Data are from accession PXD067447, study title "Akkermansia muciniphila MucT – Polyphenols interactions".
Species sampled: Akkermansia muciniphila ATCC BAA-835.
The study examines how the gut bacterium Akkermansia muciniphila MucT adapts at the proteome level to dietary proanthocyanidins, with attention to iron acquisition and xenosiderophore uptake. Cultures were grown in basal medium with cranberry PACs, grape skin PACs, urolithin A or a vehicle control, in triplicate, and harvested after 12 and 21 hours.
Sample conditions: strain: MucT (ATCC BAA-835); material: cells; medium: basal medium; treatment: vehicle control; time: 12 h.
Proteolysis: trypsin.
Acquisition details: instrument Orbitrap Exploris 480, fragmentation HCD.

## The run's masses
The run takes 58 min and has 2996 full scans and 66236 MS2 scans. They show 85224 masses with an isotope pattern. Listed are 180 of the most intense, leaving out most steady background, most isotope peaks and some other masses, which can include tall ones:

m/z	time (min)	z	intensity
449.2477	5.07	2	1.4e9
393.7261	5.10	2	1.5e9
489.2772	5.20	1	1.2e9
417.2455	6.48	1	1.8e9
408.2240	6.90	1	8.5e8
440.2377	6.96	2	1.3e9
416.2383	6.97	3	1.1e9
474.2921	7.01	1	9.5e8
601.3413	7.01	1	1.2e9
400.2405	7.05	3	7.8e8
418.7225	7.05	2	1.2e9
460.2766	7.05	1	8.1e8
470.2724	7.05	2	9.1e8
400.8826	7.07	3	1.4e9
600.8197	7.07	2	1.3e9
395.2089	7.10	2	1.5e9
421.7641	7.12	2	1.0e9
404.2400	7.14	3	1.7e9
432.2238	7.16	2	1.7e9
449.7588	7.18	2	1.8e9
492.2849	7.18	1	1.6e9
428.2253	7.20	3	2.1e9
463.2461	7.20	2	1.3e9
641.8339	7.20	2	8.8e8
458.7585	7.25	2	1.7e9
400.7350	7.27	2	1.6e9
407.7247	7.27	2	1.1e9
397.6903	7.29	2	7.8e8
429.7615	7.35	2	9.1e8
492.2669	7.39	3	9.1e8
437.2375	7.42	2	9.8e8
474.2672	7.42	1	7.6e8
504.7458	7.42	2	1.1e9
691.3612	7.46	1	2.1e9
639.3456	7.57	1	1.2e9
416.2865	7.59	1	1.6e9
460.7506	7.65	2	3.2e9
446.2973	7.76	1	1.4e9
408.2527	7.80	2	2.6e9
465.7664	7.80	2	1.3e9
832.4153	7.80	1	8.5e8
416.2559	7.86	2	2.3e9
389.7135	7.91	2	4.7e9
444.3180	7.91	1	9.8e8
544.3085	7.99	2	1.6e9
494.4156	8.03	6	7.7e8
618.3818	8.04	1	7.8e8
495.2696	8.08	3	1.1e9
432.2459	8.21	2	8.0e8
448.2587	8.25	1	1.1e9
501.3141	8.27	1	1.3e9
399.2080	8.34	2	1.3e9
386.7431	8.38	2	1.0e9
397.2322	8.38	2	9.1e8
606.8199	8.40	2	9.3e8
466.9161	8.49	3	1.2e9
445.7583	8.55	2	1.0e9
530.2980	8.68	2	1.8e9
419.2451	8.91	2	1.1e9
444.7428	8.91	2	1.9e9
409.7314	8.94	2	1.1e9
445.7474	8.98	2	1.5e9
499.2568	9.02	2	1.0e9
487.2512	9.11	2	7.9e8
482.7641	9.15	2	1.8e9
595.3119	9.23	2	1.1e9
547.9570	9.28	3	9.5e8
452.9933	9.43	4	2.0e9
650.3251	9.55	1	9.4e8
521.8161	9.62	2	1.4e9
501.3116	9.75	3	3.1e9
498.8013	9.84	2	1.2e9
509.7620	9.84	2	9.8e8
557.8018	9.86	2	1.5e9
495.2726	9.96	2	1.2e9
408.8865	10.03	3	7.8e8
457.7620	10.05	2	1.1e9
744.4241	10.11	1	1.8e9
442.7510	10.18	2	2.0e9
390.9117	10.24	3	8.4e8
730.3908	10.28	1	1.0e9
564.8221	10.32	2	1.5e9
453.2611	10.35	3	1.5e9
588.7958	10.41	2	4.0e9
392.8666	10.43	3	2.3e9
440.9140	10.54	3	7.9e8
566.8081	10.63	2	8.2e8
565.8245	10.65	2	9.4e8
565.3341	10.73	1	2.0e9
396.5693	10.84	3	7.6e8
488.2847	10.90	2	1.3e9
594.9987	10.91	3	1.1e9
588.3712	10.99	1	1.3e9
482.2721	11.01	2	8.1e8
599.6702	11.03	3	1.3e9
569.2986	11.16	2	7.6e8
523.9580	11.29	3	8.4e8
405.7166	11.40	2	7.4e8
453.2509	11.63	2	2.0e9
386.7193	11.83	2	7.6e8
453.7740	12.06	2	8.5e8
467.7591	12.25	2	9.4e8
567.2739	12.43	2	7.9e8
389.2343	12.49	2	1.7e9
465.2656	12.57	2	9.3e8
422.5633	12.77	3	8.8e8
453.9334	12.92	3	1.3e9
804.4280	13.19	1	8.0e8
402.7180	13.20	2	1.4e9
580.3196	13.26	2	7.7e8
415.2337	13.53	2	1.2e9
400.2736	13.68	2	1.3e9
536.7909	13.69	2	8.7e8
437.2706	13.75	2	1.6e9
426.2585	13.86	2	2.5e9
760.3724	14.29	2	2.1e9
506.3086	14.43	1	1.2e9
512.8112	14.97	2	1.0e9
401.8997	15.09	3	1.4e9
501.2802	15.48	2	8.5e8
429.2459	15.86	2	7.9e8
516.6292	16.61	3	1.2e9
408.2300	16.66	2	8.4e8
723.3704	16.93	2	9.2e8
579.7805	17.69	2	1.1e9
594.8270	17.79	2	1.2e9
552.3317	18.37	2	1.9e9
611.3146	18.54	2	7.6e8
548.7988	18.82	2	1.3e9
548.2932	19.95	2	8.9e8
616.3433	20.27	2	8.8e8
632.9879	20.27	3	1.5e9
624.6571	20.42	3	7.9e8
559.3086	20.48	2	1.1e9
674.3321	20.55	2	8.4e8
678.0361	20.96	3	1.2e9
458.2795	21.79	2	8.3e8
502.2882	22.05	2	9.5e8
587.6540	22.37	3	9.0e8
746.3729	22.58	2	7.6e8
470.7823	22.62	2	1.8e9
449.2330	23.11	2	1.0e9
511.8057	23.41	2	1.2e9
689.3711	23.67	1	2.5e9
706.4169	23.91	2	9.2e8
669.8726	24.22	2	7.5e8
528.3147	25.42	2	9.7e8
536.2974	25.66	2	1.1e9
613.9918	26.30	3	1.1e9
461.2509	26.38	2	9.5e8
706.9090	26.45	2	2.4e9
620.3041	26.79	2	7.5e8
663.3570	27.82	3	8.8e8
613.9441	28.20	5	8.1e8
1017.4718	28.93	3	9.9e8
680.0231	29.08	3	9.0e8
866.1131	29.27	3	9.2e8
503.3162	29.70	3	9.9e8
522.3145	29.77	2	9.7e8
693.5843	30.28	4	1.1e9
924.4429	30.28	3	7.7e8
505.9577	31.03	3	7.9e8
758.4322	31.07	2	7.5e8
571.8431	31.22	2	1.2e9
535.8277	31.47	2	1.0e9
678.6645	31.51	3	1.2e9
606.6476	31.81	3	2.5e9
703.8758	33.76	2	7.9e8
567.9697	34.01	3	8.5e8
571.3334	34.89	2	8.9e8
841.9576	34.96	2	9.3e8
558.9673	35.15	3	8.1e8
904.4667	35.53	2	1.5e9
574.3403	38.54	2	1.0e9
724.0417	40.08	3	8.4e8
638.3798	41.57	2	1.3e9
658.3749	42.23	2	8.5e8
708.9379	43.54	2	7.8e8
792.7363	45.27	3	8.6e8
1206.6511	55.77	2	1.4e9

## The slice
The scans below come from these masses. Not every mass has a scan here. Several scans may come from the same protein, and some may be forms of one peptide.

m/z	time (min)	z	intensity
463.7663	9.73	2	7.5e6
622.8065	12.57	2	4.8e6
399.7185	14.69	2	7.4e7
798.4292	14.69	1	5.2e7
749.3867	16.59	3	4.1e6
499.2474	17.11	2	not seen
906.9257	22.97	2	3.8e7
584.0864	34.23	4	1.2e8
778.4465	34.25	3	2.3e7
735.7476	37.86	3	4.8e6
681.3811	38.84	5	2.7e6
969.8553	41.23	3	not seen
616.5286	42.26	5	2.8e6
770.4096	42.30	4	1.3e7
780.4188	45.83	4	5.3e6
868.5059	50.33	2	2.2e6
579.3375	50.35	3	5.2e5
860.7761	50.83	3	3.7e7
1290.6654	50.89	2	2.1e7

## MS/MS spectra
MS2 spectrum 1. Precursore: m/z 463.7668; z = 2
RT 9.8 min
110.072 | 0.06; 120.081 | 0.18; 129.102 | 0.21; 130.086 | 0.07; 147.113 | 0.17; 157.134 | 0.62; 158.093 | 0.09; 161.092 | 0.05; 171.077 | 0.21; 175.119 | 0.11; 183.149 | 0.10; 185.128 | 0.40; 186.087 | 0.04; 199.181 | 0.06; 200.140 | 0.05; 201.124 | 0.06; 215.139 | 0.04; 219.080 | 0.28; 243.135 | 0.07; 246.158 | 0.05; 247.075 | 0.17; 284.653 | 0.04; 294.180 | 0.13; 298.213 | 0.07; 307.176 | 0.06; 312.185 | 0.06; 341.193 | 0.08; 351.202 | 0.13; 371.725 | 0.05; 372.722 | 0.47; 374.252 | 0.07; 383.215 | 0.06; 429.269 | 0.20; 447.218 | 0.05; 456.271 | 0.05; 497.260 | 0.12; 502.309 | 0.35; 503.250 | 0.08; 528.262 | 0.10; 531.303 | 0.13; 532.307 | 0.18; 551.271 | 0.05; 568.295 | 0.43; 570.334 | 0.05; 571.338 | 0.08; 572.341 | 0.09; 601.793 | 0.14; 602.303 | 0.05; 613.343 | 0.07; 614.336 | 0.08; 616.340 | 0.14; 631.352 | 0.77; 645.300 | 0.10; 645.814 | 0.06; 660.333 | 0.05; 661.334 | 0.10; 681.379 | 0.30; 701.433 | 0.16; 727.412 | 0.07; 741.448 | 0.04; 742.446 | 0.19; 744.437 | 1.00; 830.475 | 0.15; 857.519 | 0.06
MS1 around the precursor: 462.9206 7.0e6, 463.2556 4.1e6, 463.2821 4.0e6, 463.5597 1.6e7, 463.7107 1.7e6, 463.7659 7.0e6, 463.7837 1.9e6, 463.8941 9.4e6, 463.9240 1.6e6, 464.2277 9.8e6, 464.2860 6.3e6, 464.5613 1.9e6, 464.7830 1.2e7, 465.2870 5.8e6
Labelled peaks: 129.102 [y1-H2O]; 147.113 [y1]; 531.303 [y4]; 158.093 [a2]; 130.086 [y1-NH3]; 741.448 [y6]; 186.087 [b2]
Top hit: NAPLPMRK
Assignment confidence: 90%

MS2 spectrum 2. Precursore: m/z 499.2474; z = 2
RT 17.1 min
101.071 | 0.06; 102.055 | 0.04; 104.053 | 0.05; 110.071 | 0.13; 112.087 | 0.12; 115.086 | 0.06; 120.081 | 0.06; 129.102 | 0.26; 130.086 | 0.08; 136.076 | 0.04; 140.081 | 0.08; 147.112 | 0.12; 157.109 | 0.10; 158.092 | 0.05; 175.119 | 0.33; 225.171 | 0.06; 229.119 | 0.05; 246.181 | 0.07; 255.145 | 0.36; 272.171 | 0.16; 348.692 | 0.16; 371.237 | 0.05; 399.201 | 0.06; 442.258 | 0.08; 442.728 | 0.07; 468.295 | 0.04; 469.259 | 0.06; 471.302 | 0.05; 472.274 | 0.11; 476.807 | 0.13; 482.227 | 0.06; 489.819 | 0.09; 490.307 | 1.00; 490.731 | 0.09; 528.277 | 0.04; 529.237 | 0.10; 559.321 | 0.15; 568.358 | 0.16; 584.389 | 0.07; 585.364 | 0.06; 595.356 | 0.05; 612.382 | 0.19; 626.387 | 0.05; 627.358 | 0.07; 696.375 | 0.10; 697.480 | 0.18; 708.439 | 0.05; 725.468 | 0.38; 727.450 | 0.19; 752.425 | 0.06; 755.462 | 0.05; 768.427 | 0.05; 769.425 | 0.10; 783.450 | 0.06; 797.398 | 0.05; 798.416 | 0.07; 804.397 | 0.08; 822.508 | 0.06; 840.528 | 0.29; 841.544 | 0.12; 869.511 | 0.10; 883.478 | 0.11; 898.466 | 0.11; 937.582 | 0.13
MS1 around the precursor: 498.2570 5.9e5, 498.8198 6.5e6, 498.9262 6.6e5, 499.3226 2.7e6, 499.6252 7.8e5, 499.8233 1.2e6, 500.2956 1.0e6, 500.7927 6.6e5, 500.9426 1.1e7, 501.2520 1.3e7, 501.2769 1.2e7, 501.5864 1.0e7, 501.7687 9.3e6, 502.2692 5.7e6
Labelled peaks: 175.119 [y1]; 112.087 [imm. R-NH3]; 529.237 [b4]; 157.109 [y1-H2O]; 490.731 [p-NH3++]; 101.071 [imm. Q]; 120.081 [imm. F]; 469.259 [y3]; 158.092 [y1-NH3]; 102.055 [imm. E]
Top hit: RQEDFFR
Assignment confidence: 85%
Probably mixed in: RLTQIIPR [z=2] - 272.171 [y2]; 371.237 [b3]; 612.382 [b5]; 725.468 [b6]; 727.450 [y6]; 840.528 [y7]

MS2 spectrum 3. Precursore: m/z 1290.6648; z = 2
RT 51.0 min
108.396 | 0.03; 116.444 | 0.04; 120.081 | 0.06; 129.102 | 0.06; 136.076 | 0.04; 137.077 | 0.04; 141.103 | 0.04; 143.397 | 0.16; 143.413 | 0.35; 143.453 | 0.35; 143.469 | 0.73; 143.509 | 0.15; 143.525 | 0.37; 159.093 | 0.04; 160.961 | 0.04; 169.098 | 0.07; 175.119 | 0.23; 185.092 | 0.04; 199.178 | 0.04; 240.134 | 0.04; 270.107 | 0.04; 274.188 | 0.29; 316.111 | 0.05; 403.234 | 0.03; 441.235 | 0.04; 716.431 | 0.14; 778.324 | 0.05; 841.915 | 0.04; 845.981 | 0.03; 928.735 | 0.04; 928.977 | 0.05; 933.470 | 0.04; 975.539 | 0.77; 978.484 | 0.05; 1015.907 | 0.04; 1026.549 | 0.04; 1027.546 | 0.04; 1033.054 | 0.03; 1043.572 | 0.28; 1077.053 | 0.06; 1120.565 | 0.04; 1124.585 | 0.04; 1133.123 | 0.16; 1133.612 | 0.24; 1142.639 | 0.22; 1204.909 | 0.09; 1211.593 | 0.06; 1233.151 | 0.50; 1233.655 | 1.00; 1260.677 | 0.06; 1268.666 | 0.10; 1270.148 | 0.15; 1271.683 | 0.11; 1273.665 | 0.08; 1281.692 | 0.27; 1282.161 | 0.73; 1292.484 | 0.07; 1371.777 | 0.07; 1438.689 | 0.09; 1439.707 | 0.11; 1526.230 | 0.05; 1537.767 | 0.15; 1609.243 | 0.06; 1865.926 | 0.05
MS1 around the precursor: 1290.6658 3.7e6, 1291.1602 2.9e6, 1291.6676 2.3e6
Labelled peaks: 1233.655 [y21++ isotope]; 975.539 [y16++]; 1282.161 [p-NH3++]; 1233.151 [y21++]; 274.188 [y2]; 1043.572 [y9]; 175.119 [y1]; 1142.639 [y10]; 1133.123 [y19++]; 1537.767 [b13]; 716.431 [y6]; 1271.683 [y11]; 1438.689 [b12]; 120.081 [imm. F]; 778.324 [b7]; 316.111 [b3]; 1027.546 [y9-NH3 isotope]; 1124.585 [y19-NH3++]; 441.235 [int(PTEL)]; 136.076 [imm. Y]; 1026.549 [y9-NH3]; 403.234 [y3]; 1033.054 [y17++]
Top hit: DAELSDFIYRVEVPTELISEVR
Assignment confidence: 99%

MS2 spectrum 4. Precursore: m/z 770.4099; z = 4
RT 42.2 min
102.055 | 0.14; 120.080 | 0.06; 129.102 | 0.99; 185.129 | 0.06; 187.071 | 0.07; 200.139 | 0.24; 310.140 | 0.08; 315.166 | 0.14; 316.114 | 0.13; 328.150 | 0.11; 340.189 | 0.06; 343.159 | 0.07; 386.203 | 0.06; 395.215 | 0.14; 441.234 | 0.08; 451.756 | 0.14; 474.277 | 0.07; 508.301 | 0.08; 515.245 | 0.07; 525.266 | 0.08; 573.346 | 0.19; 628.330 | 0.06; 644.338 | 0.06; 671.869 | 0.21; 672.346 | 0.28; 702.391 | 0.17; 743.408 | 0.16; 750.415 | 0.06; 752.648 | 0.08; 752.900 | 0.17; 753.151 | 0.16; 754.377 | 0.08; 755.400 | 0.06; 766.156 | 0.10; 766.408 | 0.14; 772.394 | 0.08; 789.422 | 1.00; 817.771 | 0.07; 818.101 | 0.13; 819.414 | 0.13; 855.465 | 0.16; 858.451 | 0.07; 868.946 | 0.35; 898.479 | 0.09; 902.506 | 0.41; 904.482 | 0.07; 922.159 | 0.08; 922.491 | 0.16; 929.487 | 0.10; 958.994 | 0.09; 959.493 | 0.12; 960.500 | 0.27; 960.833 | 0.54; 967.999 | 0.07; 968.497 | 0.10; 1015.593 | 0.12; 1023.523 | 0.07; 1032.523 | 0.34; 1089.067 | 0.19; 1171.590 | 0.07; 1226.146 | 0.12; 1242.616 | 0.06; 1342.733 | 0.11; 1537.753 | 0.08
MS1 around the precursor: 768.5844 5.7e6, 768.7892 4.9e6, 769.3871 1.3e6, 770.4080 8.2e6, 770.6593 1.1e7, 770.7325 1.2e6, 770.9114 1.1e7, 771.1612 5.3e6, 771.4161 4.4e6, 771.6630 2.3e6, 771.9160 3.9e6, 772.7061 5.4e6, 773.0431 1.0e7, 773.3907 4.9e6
Labelled peaks: 789.422 [y7]; 129.102 [y1-H2O]; 960.833 [y25+++ isotope]; 902.506 [y8]; 868.946 [b15++]; 1032.523 [b18++]; 960.500 [y25+++]; 200.139 [b2]; 671.869 [y12++]; 573.346 [y5]; 1089.067 [b19++]; 702.391 [y6]; 752.900 [y26++++ isotope]; 753.151 [y26++++ 2nd isotope]; 922.491 [y24+++ isotope]; 855.465 [y22+++]; 766.408 [p-NH3++++ isotope]; 395.215 [y7++]; 102.055 [imm. E]; 451.756 [y8++]; 315.166 [b3]; 818.101 [y21+++ isotope]; 819.414 [b14++]; 316.114 [int(DAE)]; 1015.593 [y9]; 1226.146 [y21++]; 959.493 [b17-NH3++]; 1342.733 [y12]; 328.150 [int(PTE)]; 766.156 [p-NH3++++]; 968.497 [b17++ isotope]; 898.479 [y23+++]; 958.994 [b17-H2O++]; 310.140 [int(PTE-H2O)]; 508.301 [y9++]; 752.648 [y26++++]; 922.159 [y24+++]; 441.234 [int(PTEL)]; 772.394 [y7-NH3]; 817.771 [y21+++]; 1023.523 [b18-H2O++]; 515.245 [b5]; 474.277 [y4]; 967.999 [b17++]; 187.071 [int(DA)]; 750.415 [y19+++]; 628.330 [b6]; 386.203 [b4]; 120.080 [imm. F]
Top hit: AKDAELSDFIYRVEVPTELISEVRNGK
Assignment confidence: 99%

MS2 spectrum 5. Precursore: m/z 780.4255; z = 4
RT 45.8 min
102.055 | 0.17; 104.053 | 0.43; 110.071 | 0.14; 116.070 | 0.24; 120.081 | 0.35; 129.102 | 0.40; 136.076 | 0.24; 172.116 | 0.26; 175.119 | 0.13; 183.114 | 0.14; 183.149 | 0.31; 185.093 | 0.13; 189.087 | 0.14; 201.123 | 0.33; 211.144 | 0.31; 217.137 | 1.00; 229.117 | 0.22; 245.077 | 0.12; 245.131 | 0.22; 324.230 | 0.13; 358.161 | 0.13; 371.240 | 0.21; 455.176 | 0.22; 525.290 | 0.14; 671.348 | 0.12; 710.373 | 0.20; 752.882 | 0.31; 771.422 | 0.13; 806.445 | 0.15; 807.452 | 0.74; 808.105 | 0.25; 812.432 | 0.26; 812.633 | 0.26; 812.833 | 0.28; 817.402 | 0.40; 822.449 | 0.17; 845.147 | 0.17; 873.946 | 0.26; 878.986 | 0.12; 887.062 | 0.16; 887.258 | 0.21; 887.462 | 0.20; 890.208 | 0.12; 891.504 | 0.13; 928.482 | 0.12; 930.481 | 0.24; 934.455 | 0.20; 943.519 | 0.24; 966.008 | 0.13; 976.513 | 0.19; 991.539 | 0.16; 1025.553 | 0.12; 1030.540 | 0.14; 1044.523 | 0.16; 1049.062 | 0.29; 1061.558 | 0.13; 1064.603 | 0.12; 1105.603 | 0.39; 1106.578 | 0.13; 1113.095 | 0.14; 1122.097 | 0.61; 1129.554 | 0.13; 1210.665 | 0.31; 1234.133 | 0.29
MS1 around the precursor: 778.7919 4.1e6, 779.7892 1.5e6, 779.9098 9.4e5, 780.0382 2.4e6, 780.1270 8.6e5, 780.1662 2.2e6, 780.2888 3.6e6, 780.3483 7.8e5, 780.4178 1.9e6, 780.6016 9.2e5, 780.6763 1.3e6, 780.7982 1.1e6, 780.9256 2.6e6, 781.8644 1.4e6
Labelled peaks: 807.452 [y23+++]; 1105.603 [y21++]; 120.081 [imm. F]; 201.123 [a2]; 1210.665 [y23++]; 1049.062 [y20++]; 229.117 [b2]; 455.176 [b4-H2O]; 371.240 [y3]; 845.147 [y24+++]; 102.055 [a1]; 991.539 [y19++]; 806.445 [y15++]; 175.119 [y1]; 324.230 [int(LLP)]; 358.161 [b3]; 891.504 [y17++]
Top hit: EVEDLLPLLDAEAVAARPKVEFAVGDPVR
Assignment confidence: 90%

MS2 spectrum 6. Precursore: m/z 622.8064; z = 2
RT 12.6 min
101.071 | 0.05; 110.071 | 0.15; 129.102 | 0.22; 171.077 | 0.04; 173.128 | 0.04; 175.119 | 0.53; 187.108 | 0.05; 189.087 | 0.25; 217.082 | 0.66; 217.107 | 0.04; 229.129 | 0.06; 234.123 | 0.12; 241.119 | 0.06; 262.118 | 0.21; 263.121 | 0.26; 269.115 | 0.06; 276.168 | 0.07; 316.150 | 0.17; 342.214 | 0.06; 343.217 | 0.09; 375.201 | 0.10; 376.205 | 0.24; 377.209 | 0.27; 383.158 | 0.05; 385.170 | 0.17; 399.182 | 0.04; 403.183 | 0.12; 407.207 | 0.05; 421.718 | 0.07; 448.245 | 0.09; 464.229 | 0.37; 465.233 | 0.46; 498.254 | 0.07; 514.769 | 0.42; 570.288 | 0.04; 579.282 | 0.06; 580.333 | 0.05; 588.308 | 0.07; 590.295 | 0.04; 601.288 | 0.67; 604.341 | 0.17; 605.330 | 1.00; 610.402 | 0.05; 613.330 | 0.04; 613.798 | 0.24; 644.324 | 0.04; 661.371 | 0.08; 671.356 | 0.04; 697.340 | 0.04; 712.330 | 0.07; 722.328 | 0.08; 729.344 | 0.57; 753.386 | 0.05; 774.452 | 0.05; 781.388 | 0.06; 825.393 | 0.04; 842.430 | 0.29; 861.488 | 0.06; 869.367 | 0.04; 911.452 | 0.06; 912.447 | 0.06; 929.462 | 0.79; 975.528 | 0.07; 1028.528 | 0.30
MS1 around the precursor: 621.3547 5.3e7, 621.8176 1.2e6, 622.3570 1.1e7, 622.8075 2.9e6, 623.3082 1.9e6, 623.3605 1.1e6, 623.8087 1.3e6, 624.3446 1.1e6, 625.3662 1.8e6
Labelled peaks: 929.462 [y8]; 601.288 [y5]; 217.082 [b2]; 729.344 [y6]; 175.119 [y1]; 465.233 [y8++]; 514.769 [y9++]; 464.229 [y4]; 1028.528 [y9]; 842.430 [y7]; 189.087 [a2]; 613.798 [p-H2O++]; 385.170 [b4-H2O]; 316.150 [b3]; 110.071 [imm. H]; 403.183 [b4]; 498.254 [b5-H2O]; 421.718 [y7++]; 276.168 [y2]; 911.452 [y8-H2O]; 781.388 [b7]; 187.108 [int(VS)]; 753.386 [a7]; 407.207 [y3]; 101.071 [imm. Q]; 570.288 [y10-H2O++]; 644.324 [b6]
Top hit: SEVSLQHGMTR
Assignment confidence: 99%

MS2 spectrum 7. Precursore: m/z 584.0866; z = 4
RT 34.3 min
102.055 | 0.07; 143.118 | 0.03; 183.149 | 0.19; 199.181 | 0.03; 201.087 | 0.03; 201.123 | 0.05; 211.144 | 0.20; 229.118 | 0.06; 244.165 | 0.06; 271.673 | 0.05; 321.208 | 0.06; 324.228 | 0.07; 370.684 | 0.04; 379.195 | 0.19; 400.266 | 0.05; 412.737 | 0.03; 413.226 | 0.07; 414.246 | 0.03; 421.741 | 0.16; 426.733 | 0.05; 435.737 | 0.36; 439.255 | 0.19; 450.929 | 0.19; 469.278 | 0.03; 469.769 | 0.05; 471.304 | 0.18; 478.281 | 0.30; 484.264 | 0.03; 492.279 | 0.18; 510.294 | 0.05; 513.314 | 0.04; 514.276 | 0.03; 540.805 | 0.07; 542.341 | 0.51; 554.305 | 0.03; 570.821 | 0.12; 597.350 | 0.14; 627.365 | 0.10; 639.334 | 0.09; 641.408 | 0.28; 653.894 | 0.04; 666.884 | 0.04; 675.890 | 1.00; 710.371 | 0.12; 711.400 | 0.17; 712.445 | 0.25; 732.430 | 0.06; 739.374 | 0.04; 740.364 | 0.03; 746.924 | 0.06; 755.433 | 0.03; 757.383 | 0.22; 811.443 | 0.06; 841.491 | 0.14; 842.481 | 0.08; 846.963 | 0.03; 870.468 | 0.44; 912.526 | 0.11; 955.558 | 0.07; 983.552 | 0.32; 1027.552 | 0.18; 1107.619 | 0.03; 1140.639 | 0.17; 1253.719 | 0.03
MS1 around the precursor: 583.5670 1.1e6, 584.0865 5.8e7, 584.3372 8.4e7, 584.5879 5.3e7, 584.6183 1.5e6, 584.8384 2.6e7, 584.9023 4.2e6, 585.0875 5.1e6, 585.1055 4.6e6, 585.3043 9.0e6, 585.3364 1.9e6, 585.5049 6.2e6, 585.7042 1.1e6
Labelled peaks: 675.890 [y13++]; 542.341 [y5]; 870.468 [b7]; 435.737 [b7++]; 983.552 [b8]; 641.408 [y6]; 712.445 [y7]; 757.383 [b6]; 211.144 [int(LP)]; 450.929 [y13+++]; 379.195 [b6++]; 439.255 [int(DLLP)]; 183.149 [int(LP-CO)]; 471.304 [y4]; 492.279 [b8++]; 1027.552 [y10]; 711.400 [b12++]; 1140.639 [y11]; 841.491 [y8]; 597.350 [b10++]; 570.821 [y11++]; 912.526 [y9]; 627.365 [y12++]; 639.334 [int(PLLDAE)]; 540.805 [b9++]; 955.558 [a8]; 324.228 [int(LLP)]; 102.055 [imm. E]; 244.165 [y2]; 732.430 [y14++]; 811.443 [b14++]; 746.924 [b13++]; 229.118 [int(EV)]; 321.208 [y6++]; 510.294 [int(PLLDA)]; 201.123 [int(EV-CO)]; 400.266 [y3]; 271.673 [y5++]; 426.733 [b7-H2O++]; 653.894 [b11++]; 739.374 [b6-H2O]; 513.314 [b4]; 666.884 [y13-H2O++]; 370.684 [b6-NH3++]; 1253.719 [y12]; 414.246 [b3]; 201.087 [int(AE)]; 514.276 [y10++]; 846.963 [b15++]; 412.737 [y8-NH3++]
Top hit: KREVEDLLPLLDAEAVAARPK
Assignment confidence: 99%

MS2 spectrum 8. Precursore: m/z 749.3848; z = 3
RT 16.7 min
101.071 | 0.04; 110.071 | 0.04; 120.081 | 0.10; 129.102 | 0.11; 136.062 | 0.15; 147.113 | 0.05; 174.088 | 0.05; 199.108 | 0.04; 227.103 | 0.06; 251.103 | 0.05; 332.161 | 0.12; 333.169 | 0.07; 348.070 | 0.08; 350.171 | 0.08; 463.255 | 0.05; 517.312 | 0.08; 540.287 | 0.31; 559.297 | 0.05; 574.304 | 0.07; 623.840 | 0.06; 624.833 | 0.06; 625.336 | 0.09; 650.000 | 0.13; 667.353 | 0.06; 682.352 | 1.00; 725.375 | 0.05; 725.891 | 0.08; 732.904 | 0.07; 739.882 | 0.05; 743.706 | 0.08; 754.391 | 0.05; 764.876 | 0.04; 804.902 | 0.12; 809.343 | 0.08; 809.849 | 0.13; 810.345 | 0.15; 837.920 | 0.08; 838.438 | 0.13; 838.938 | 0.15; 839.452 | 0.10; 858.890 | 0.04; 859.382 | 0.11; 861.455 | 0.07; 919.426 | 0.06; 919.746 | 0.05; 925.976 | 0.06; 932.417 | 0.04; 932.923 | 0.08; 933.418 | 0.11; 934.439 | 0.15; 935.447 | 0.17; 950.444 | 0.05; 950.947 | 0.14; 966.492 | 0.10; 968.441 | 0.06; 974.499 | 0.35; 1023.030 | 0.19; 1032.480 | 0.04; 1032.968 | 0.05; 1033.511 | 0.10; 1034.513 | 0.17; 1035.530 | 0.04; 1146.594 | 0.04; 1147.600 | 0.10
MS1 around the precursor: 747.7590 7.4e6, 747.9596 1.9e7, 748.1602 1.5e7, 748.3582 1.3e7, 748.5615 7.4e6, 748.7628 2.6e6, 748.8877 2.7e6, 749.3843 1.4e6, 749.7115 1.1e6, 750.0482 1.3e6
Labelled peaks: 682.352 [y18+++]; 974.499 [y17++]; 540.287 [y9++]; 1023.030 [y18++]; 650.000 [y17+++]; 743.706 [p-NH3+++]; 517.312 [y5]; 861.455 [y15++]; 925.976 [y16++]; 174.088 [a2]; 754.391 [y13++]; 101.071 [imm. Q]
Top hit: NSPPEITGQKDYRQDAGTLR
Assignment confidence: 90%

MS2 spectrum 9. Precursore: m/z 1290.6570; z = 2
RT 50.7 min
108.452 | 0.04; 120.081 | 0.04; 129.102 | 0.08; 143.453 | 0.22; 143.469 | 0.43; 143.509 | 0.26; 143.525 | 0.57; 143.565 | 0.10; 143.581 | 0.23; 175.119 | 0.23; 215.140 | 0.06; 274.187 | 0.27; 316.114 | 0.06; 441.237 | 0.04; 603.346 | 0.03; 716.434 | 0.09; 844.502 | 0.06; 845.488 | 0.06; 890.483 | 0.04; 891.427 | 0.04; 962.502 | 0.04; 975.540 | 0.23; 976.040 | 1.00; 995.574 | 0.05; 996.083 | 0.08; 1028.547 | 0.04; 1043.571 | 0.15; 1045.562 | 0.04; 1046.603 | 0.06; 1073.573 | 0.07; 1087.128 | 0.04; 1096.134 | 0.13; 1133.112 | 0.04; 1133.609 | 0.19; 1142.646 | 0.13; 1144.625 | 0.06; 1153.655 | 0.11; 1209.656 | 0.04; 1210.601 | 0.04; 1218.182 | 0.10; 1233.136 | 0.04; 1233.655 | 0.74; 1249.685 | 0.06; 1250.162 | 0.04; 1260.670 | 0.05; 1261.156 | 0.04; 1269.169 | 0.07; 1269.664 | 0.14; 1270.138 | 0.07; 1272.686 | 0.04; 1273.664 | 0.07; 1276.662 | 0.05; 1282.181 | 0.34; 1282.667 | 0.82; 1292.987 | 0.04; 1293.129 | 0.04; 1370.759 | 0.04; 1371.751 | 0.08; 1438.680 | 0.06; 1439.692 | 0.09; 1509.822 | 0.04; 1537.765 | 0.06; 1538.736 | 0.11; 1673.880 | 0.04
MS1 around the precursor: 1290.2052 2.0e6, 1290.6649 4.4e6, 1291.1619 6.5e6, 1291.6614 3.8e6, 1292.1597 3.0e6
Same precursor as scan 3 and at about the same time. Shared peaks include that scan's y1, y2, y6, y9, y10, y16++, y19++ and y21++.
Labelled peaks: 274.187 [y2]; 175.119 [y1]; 975.540 [y16++]; 1043.571 [y9]; 1142.646 [y10]; 1439.692 [b12 isotope]; 716.434 [y6]; 845.488 [y7]; 1537.765 [b13]; 316.114 [b3]; 1438.680 [b12]; 1370.759 [y12]; 120.081 [imm. F]; 1509.822 [y13-NH3]; 1133.112 [y19++]; 1233.136 [y21++]; 603.346 [y5]
Top hit: DAELSDFIYRVEVPTELISEVR
Assignment confidence: 90%

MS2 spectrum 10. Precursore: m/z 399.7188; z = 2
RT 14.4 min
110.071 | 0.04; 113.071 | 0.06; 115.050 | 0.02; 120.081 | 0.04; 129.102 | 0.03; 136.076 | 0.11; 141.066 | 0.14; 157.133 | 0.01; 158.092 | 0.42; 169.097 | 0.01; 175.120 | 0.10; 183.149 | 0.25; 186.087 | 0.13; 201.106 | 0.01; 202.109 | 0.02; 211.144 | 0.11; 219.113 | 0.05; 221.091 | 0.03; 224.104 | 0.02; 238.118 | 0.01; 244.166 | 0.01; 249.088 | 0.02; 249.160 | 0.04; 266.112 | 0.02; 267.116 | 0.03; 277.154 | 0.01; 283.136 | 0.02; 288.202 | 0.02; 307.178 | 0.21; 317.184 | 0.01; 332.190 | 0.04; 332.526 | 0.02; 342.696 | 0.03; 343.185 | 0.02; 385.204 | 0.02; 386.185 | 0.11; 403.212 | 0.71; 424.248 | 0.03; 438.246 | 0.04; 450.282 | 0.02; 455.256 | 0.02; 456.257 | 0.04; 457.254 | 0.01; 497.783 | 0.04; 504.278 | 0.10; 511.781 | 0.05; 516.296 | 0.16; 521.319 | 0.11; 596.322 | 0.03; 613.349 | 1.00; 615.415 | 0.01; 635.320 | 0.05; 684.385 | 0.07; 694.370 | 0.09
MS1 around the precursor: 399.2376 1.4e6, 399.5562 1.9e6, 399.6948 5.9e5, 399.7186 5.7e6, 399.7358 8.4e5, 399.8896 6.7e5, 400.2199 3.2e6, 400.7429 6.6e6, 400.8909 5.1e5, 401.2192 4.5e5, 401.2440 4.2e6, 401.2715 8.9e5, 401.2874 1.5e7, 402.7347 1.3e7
Relative to scan 1, the neutral mass is about 128.10 Da lighter. Shared peaks include scan 1's b2. Shifted by that mass: scan 1's y4 to 403.212 (y3 here), y6 to 613.349 (y5 here).
Labelled peaks: 613.349 [y5]; 403.212 [y3]; 158.092 [a2]; 183.149 [int(PL-CO)]; 307.178 [y5++]; 516.296 [y4]; 186.087 [b2]; 211.144 [int(PL)]; 386.185 [y3-NH3]; 175.120 [y1]; 684.385 [y6]; 342.696 [y6++]; 596.322 [y5-NH3]; 266.112 [b3-NH3]; 385.204 [y3-H2O]; 169.097 [int(AP)]
Top hit: NAPLPMR
Assignment confidence: 99%

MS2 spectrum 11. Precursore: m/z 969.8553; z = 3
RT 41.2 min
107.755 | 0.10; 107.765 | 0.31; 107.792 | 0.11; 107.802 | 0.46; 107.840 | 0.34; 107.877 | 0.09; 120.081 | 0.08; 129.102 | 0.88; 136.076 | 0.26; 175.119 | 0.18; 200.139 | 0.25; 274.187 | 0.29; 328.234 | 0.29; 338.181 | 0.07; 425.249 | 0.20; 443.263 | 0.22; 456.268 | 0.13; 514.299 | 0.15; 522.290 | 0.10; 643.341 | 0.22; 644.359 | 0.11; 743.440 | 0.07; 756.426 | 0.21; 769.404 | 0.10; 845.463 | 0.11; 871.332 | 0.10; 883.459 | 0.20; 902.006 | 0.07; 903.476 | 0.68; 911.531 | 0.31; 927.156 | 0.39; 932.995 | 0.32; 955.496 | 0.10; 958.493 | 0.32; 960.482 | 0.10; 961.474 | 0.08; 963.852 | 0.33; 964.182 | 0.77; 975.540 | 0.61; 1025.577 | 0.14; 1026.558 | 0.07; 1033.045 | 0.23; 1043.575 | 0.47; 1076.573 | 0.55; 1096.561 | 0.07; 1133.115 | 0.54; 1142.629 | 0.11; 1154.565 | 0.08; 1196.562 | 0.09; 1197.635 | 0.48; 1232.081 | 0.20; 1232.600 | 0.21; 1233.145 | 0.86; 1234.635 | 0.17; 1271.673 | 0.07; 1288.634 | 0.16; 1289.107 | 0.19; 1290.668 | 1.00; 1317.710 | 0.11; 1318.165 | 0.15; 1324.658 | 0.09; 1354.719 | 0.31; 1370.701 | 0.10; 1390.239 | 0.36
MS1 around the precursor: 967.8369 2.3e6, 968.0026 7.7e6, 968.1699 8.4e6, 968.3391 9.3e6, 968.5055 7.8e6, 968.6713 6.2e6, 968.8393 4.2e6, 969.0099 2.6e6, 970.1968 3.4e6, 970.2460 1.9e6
Compared with scan 3, this peptide measures about 327.23 Da heavier. The peaks in common include scan 3's y2, y9, y10, y11, y16++, y17++, y19++ and y21++. Moved by the same mass: that scan's b3 to 643.341 (b6 here).
Labelled peaks: 1290.668 [y22++]; 1233.145 [y21++]; 964.182 [p-NH3+++]; 903.476 [y23+++]; 975.540 [y16++]; 1076.573 [y18++]; 1133.115 [y19++]; 1197.635 [y20++]; 1043.575 [y9]; 927.156 [y24+++]; 1390.239 [y24++]; 963.852 [p-H2O+++]; 932.995 [b16++]; 958.493 [b9]; 1354.719 [y23++]; 274.187 [y2]; 328.234 [b3]; 136.076 [imm. Y]; 200.139 [b2]; 1033.045 [y17++]; 643.341 [b6]; 443.263 [b4]; 756.426 [b7]; 425.249 [b4-H2O]; 883.459 [b15++]; 175.119 [y1]; 514.299 [b5]; 1025.577 [y9-H2O]; 1317.710 [b23++]; 1142.629 [y10]; 845.463 [y7]; 769.404 [b13++]; 522.290 [y9++]; 120.081 [imm. F]; 1026.558 [y9-NH3]; 902.006 [y15++]; 1271.673 [y11]; 1096.561 [b19++]
Top hit: KAKDAELSDFIYRVEVPTELISEVR
Assignment confidence: 99%

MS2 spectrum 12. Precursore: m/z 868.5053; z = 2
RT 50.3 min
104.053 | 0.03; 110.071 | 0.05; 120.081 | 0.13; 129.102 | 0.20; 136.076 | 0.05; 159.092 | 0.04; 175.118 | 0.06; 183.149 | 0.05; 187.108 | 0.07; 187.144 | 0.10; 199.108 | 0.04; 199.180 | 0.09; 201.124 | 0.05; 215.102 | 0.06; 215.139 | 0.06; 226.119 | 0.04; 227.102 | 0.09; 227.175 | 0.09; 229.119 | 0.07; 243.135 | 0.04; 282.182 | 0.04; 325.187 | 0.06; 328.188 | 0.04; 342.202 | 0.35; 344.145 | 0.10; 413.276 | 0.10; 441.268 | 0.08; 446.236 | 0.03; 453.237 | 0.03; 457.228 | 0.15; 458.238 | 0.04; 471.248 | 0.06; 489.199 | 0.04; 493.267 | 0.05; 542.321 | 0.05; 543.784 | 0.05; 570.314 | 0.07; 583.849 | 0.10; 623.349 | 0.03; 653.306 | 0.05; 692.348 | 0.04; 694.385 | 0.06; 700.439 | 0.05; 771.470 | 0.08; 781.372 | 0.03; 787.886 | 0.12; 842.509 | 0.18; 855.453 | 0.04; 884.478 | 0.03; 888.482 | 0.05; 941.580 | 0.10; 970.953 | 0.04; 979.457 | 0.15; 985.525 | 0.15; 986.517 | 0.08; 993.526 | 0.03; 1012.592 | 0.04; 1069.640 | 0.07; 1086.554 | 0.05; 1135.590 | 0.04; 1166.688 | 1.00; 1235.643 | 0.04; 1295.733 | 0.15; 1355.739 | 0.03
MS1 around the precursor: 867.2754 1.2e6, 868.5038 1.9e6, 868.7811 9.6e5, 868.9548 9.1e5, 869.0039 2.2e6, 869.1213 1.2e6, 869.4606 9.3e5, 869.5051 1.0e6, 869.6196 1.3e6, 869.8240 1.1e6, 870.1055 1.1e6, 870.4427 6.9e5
Labelled peaks: 1166.688 [y12]; 342.202 [b3]; 842.509 [y8]; 1295.733 [y13]; 457.228 [int(LDVE)]; 941.580 [y9]; 413.276 [a4]; 583.849 [y12++]; 344.145 [int(DVE)]; 199.180 [a2]; 227.102 [int(EP)]; 227.175 [b2]; 771.470 [y7]; 441.268 [b4]; 1069.640 [y11]; 187.108 [int(DV-CO)]; 229.119 [int(LD)]; 570.314 [b5]; 215.102 [int(DV)]; 175.118 [y1]; 215.139 [int(LE-CO)]; 325.187 [int(PGAV)]; 700.439 [y6]; 542.321 [a5]; 201.124 [int(LD-CO)]; 328.188 [int(LDV)]; 226.119 [int(PGA)]; 243.135 [int(LE)]; 199.108 [int(EP-CO)]
Top hit: LLDVEPGAVAAALEVIR
Assignment confidence: 99%

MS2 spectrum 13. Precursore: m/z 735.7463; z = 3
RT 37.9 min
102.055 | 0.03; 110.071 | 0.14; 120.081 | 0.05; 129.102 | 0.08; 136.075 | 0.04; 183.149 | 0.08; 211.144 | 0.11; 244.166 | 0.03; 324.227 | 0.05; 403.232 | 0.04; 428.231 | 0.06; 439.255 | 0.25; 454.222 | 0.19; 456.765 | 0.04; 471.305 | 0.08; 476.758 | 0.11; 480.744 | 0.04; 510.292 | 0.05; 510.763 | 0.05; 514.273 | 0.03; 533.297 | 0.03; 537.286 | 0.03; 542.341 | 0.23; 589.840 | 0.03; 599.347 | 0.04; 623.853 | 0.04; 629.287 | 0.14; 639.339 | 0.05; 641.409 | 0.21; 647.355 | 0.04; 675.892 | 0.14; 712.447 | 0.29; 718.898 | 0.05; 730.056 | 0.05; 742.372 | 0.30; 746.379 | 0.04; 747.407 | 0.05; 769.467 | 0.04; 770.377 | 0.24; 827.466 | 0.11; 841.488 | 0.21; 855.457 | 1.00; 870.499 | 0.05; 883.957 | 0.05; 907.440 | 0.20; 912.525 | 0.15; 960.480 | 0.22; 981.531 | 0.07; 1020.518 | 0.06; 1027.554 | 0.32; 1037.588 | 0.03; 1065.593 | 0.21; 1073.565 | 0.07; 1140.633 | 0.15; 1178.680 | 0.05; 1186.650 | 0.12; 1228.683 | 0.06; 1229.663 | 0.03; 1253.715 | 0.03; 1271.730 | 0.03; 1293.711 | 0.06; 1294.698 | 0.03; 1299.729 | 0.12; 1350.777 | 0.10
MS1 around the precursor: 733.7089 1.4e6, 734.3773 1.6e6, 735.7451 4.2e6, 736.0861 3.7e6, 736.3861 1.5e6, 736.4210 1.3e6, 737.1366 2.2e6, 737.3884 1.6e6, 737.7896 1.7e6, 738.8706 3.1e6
Against scan 7, the neutral mass is about 128.10 Da lighter. The peaks in common include scan 7's y7, y8, y9, y10, y10++, y11, y12 and y13++. Shifted by that mass, divided by the ion's charge: scan 7's b6 to 629.287 (b5 here), b7 to 742.372 (b6 here), b8 to 855.457 (b7 here), b8++ to 428.231 (b7++ here), b9++ to 476.758 (b8++ here).
Labelled peaks: 855.457 [b7]; 1027.554 [y10]; 742.372 [b6]; 712.447 [y7]; 439.255 [int(DLLP)]; 542.341 [y5]; 1065.593 [b9]; 841.488 [y8]; 641.409 [y6]; 912.525 [y9]; 1140.633 [y11]; 675.892 [y13++]; 629.287 [b5]; 476.758 [b8++]; 827.466 [a7]; 211.144 [int(LP)]; 1350.777 [y13]; 183.149 [int(LP-CO)]; 129.102 [y1-H2O]; 471.305 [y4]; 981.531 [b18++]; 428.231 [b7++]; 1293.711 [b11]; 324.227 [int(LLP)]; 639.339 [int(PLLDAE)]; 510.292 [int(PLLDA)]; 747.407 [b13++]; 1178.680 [b10]; 456.765 [y9++]; 647.355 [b11++]; 1253.715 [y12]; 533.297 [b9++]; 244.166 [y2]; 589.840 [b10++]; 102.055 [imm. E]; 514.273 [y10++]
Top hit: REVEDLLPLLDAEAVAARPK
Assignment confidence: 99%
Probably mixed in: RLEEAFVDILIHGSGEPAPR [z=3] - 746.379 [b6]; 770.377 [y8]; 907.440 [y9]; 960.480 [b8]; 1020.518 [y10]; 1073.565 [b9]; 1186.650 [b10]; 1299.729 [b11]

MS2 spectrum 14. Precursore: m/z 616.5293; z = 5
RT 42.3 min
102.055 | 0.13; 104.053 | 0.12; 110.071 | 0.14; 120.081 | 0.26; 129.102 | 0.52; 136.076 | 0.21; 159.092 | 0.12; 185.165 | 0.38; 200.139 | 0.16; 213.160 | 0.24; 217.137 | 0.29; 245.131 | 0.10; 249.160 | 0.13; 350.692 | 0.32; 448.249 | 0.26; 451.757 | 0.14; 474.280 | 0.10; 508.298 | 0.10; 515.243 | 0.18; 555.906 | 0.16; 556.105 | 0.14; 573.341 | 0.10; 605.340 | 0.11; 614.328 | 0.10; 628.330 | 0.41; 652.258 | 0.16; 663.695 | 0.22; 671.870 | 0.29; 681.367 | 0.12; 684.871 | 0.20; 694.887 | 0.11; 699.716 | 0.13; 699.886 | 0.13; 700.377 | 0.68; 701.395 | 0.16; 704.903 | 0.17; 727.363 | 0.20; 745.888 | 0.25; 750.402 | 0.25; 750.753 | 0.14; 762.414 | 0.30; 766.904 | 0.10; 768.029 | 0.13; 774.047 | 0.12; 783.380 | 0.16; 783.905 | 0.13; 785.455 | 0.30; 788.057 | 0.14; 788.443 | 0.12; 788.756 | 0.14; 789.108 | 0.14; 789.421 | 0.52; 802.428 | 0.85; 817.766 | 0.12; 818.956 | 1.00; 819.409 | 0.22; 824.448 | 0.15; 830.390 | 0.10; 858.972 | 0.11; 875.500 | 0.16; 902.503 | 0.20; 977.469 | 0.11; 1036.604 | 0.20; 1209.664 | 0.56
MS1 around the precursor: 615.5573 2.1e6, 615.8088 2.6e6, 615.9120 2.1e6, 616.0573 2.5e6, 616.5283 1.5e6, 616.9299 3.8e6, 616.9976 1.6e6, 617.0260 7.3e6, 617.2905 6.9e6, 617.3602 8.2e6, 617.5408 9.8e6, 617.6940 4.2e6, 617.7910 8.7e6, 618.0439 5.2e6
The same neutral mass as scan 4, at another charge and at about the same time. Shared peaks include scan 4's y4, y5, y7, y8, y8++, y9++, y12++ and y21+++.
Labelled peaks: 129.102 [y1-H2O]; 789.421 [y7]; 628.330 [b6]; 671.870 [y12++]; 448.249 [y12+++]; 120.081 [imm. F]; 745.888 [b13-H2O++]; 663.695 [y17+++]; 819.409 [b14++]; 136.076 [imm. Y]; 902.503 [y8]; 515.243 [b5]; 701.395 [y18+++]; 200.139 [b2]; 451.757 [y8++]; 788.756 [y20+++]; 102.055 [imm. E]; 817.766 [y21+++]; 573.341 [y5]; 830.390 [b8]; 474.280 [y4]; 508.298 [y9++]
Top hit: AKDAELSDFIYRVEVPTELISEVRNGK
Assignment confidence: 99%

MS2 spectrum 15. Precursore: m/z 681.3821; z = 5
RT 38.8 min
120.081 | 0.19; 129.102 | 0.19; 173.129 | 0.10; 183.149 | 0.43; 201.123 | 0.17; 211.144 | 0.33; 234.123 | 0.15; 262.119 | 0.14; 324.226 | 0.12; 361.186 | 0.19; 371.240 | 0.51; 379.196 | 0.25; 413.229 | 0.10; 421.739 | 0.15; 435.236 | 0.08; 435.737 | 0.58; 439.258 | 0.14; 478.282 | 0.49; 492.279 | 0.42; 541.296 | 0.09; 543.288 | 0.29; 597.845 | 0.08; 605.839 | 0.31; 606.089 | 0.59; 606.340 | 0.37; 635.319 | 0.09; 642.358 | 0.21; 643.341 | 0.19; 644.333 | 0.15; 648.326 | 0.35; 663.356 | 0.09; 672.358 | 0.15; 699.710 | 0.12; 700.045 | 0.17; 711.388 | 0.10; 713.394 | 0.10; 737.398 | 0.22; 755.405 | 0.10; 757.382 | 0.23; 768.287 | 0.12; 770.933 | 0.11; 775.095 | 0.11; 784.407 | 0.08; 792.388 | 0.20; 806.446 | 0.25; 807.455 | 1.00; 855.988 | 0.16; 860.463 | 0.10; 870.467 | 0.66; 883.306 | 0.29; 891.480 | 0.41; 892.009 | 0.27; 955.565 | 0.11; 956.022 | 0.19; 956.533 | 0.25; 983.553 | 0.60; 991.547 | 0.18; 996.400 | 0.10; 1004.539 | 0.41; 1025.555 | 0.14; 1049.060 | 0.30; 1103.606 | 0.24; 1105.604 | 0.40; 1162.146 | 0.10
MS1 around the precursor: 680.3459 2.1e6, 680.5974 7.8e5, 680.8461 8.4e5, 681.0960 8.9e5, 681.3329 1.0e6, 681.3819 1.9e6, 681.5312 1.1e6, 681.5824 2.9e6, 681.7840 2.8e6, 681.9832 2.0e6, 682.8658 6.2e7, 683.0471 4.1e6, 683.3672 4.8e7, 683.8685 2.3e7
Relative to scan 5, this peptide measures about 284.20 Da heavier. Shared peaks include scan 5's y3, y15++, y19++, y20++, y21++ and y23+++. Moved by the same mass: scan 5's b3 to 642.358 (b5 here).
Labelled peaks: 807.455 [y23+++]; 870.467 [b7]; 983.553 [b8]; 435.737 [b7++]; 371.240 [y3]; 183.149 [int(LP-CO)]; 492.279 [b8++]; 1105.604 [y21++]; 211.144 [int(LP)]; 1049.060 [y20++]; 543.288 [y5]; 806.446 [y15++]; 379.196 [b6++]; 757.382 [b6]; 737.398 [y21+++]; 642.358 [b5]; 120.081 [imm. F]; 956.022 [y18++]; 991.547 [y19++]; 700.045 [y20+++ isotope]; 855.988 [y16++]; 439.258 [int(DLLP)]; 324.226 [int(LLP)]; 699.710 [y20+++]; 775.095 [y22+++]; 770.933 [y14++]; 860.463 [y8]; 713.394 [y7]; 1162.146 [y22++]; 541.296 [b14+++]
Top hit: KREVEDLLPLLDAEAVAARPKVEFAVGDPVR
Assignment confidence: 99%

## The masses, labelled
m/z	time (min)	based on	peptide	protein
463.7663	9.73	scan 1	NAPLPMRK	nusG
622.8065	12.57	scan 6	SEVSLQHGMTR	RNA polymerase, sigma 54 subunit, RpoN (B2UL79)
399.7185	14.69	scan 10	NAPLPMR	nusG
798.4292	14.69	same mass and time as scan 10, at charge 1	NAPLPMR	nusG
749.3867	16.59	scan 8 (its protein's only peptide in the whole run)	NSPPEITGQKDYRQDAGTLR	Alkyl sulfatase and related hydrolase-like protein (B2UP61) (rests on one peptide)
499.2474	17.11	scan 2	RQEDFFR	RNA polymerase, sigma 54 subunit, RpoN (B2UL79)
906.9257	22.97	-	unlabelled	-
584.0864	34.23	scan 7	KREVEDLLPLLDAEAVAARPK	nusG
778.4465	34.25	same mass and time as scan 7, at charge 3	KREVEDLLPLLDAEAVAARPK	nusG
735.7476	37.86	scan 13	REVEDLLPLLDAEAVAARPK	nusG
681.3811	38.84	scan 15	KREVEDLLPLLDAEAVAARPKVEFAVGDPVR	nusG
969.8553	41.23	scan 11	KAKDAELSDFIYRVEVPTELISEVR	nusG
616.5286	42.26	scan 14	AKDAELSDFIYRVEVPTELISEVRNGK	nusG
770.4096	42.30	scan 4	AKDAELSDFIYRVEVPTELISEVRNGK	nusG
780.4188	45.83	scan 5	EVEDLLPLLDAEAVAARPKVEFAVGDPVR	nusG
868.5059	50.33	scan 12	LLDVEPGAVAAALEVIR	RNA polymerase, sigma 54 subunit, RpoN (B2UL79)
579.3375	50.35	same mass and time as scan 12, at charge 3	LLDVEPGAVAAALEVIR	RNA polymerase, sigma 54 subunit, RpoN (B2UL79)
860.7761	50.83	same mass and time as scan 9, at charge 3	DAELSDFIYRVEVPTELISEVR	nusG
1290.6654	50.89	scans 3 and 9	DAELSDFIYRVEVPTELISEVR	nusG

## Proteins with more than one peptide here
- Scans 1, 3, 4, 5, 7, 9, 10, 11, 13, 14 and 15: 9 peptides of Transcription termination/antitermination protein NusG (nusG, B2UQY7). These scans cover residues 31-58 and 106-143 of its 189 residues.
- Scans 2, 6 and 12: 3 peptides of RNA polymerase, sigma 54 subunit, RpoN (Amuc_0021, B2UL79). These scans cover residues 2-12, 217-233 and 331-337 of its 465 residues.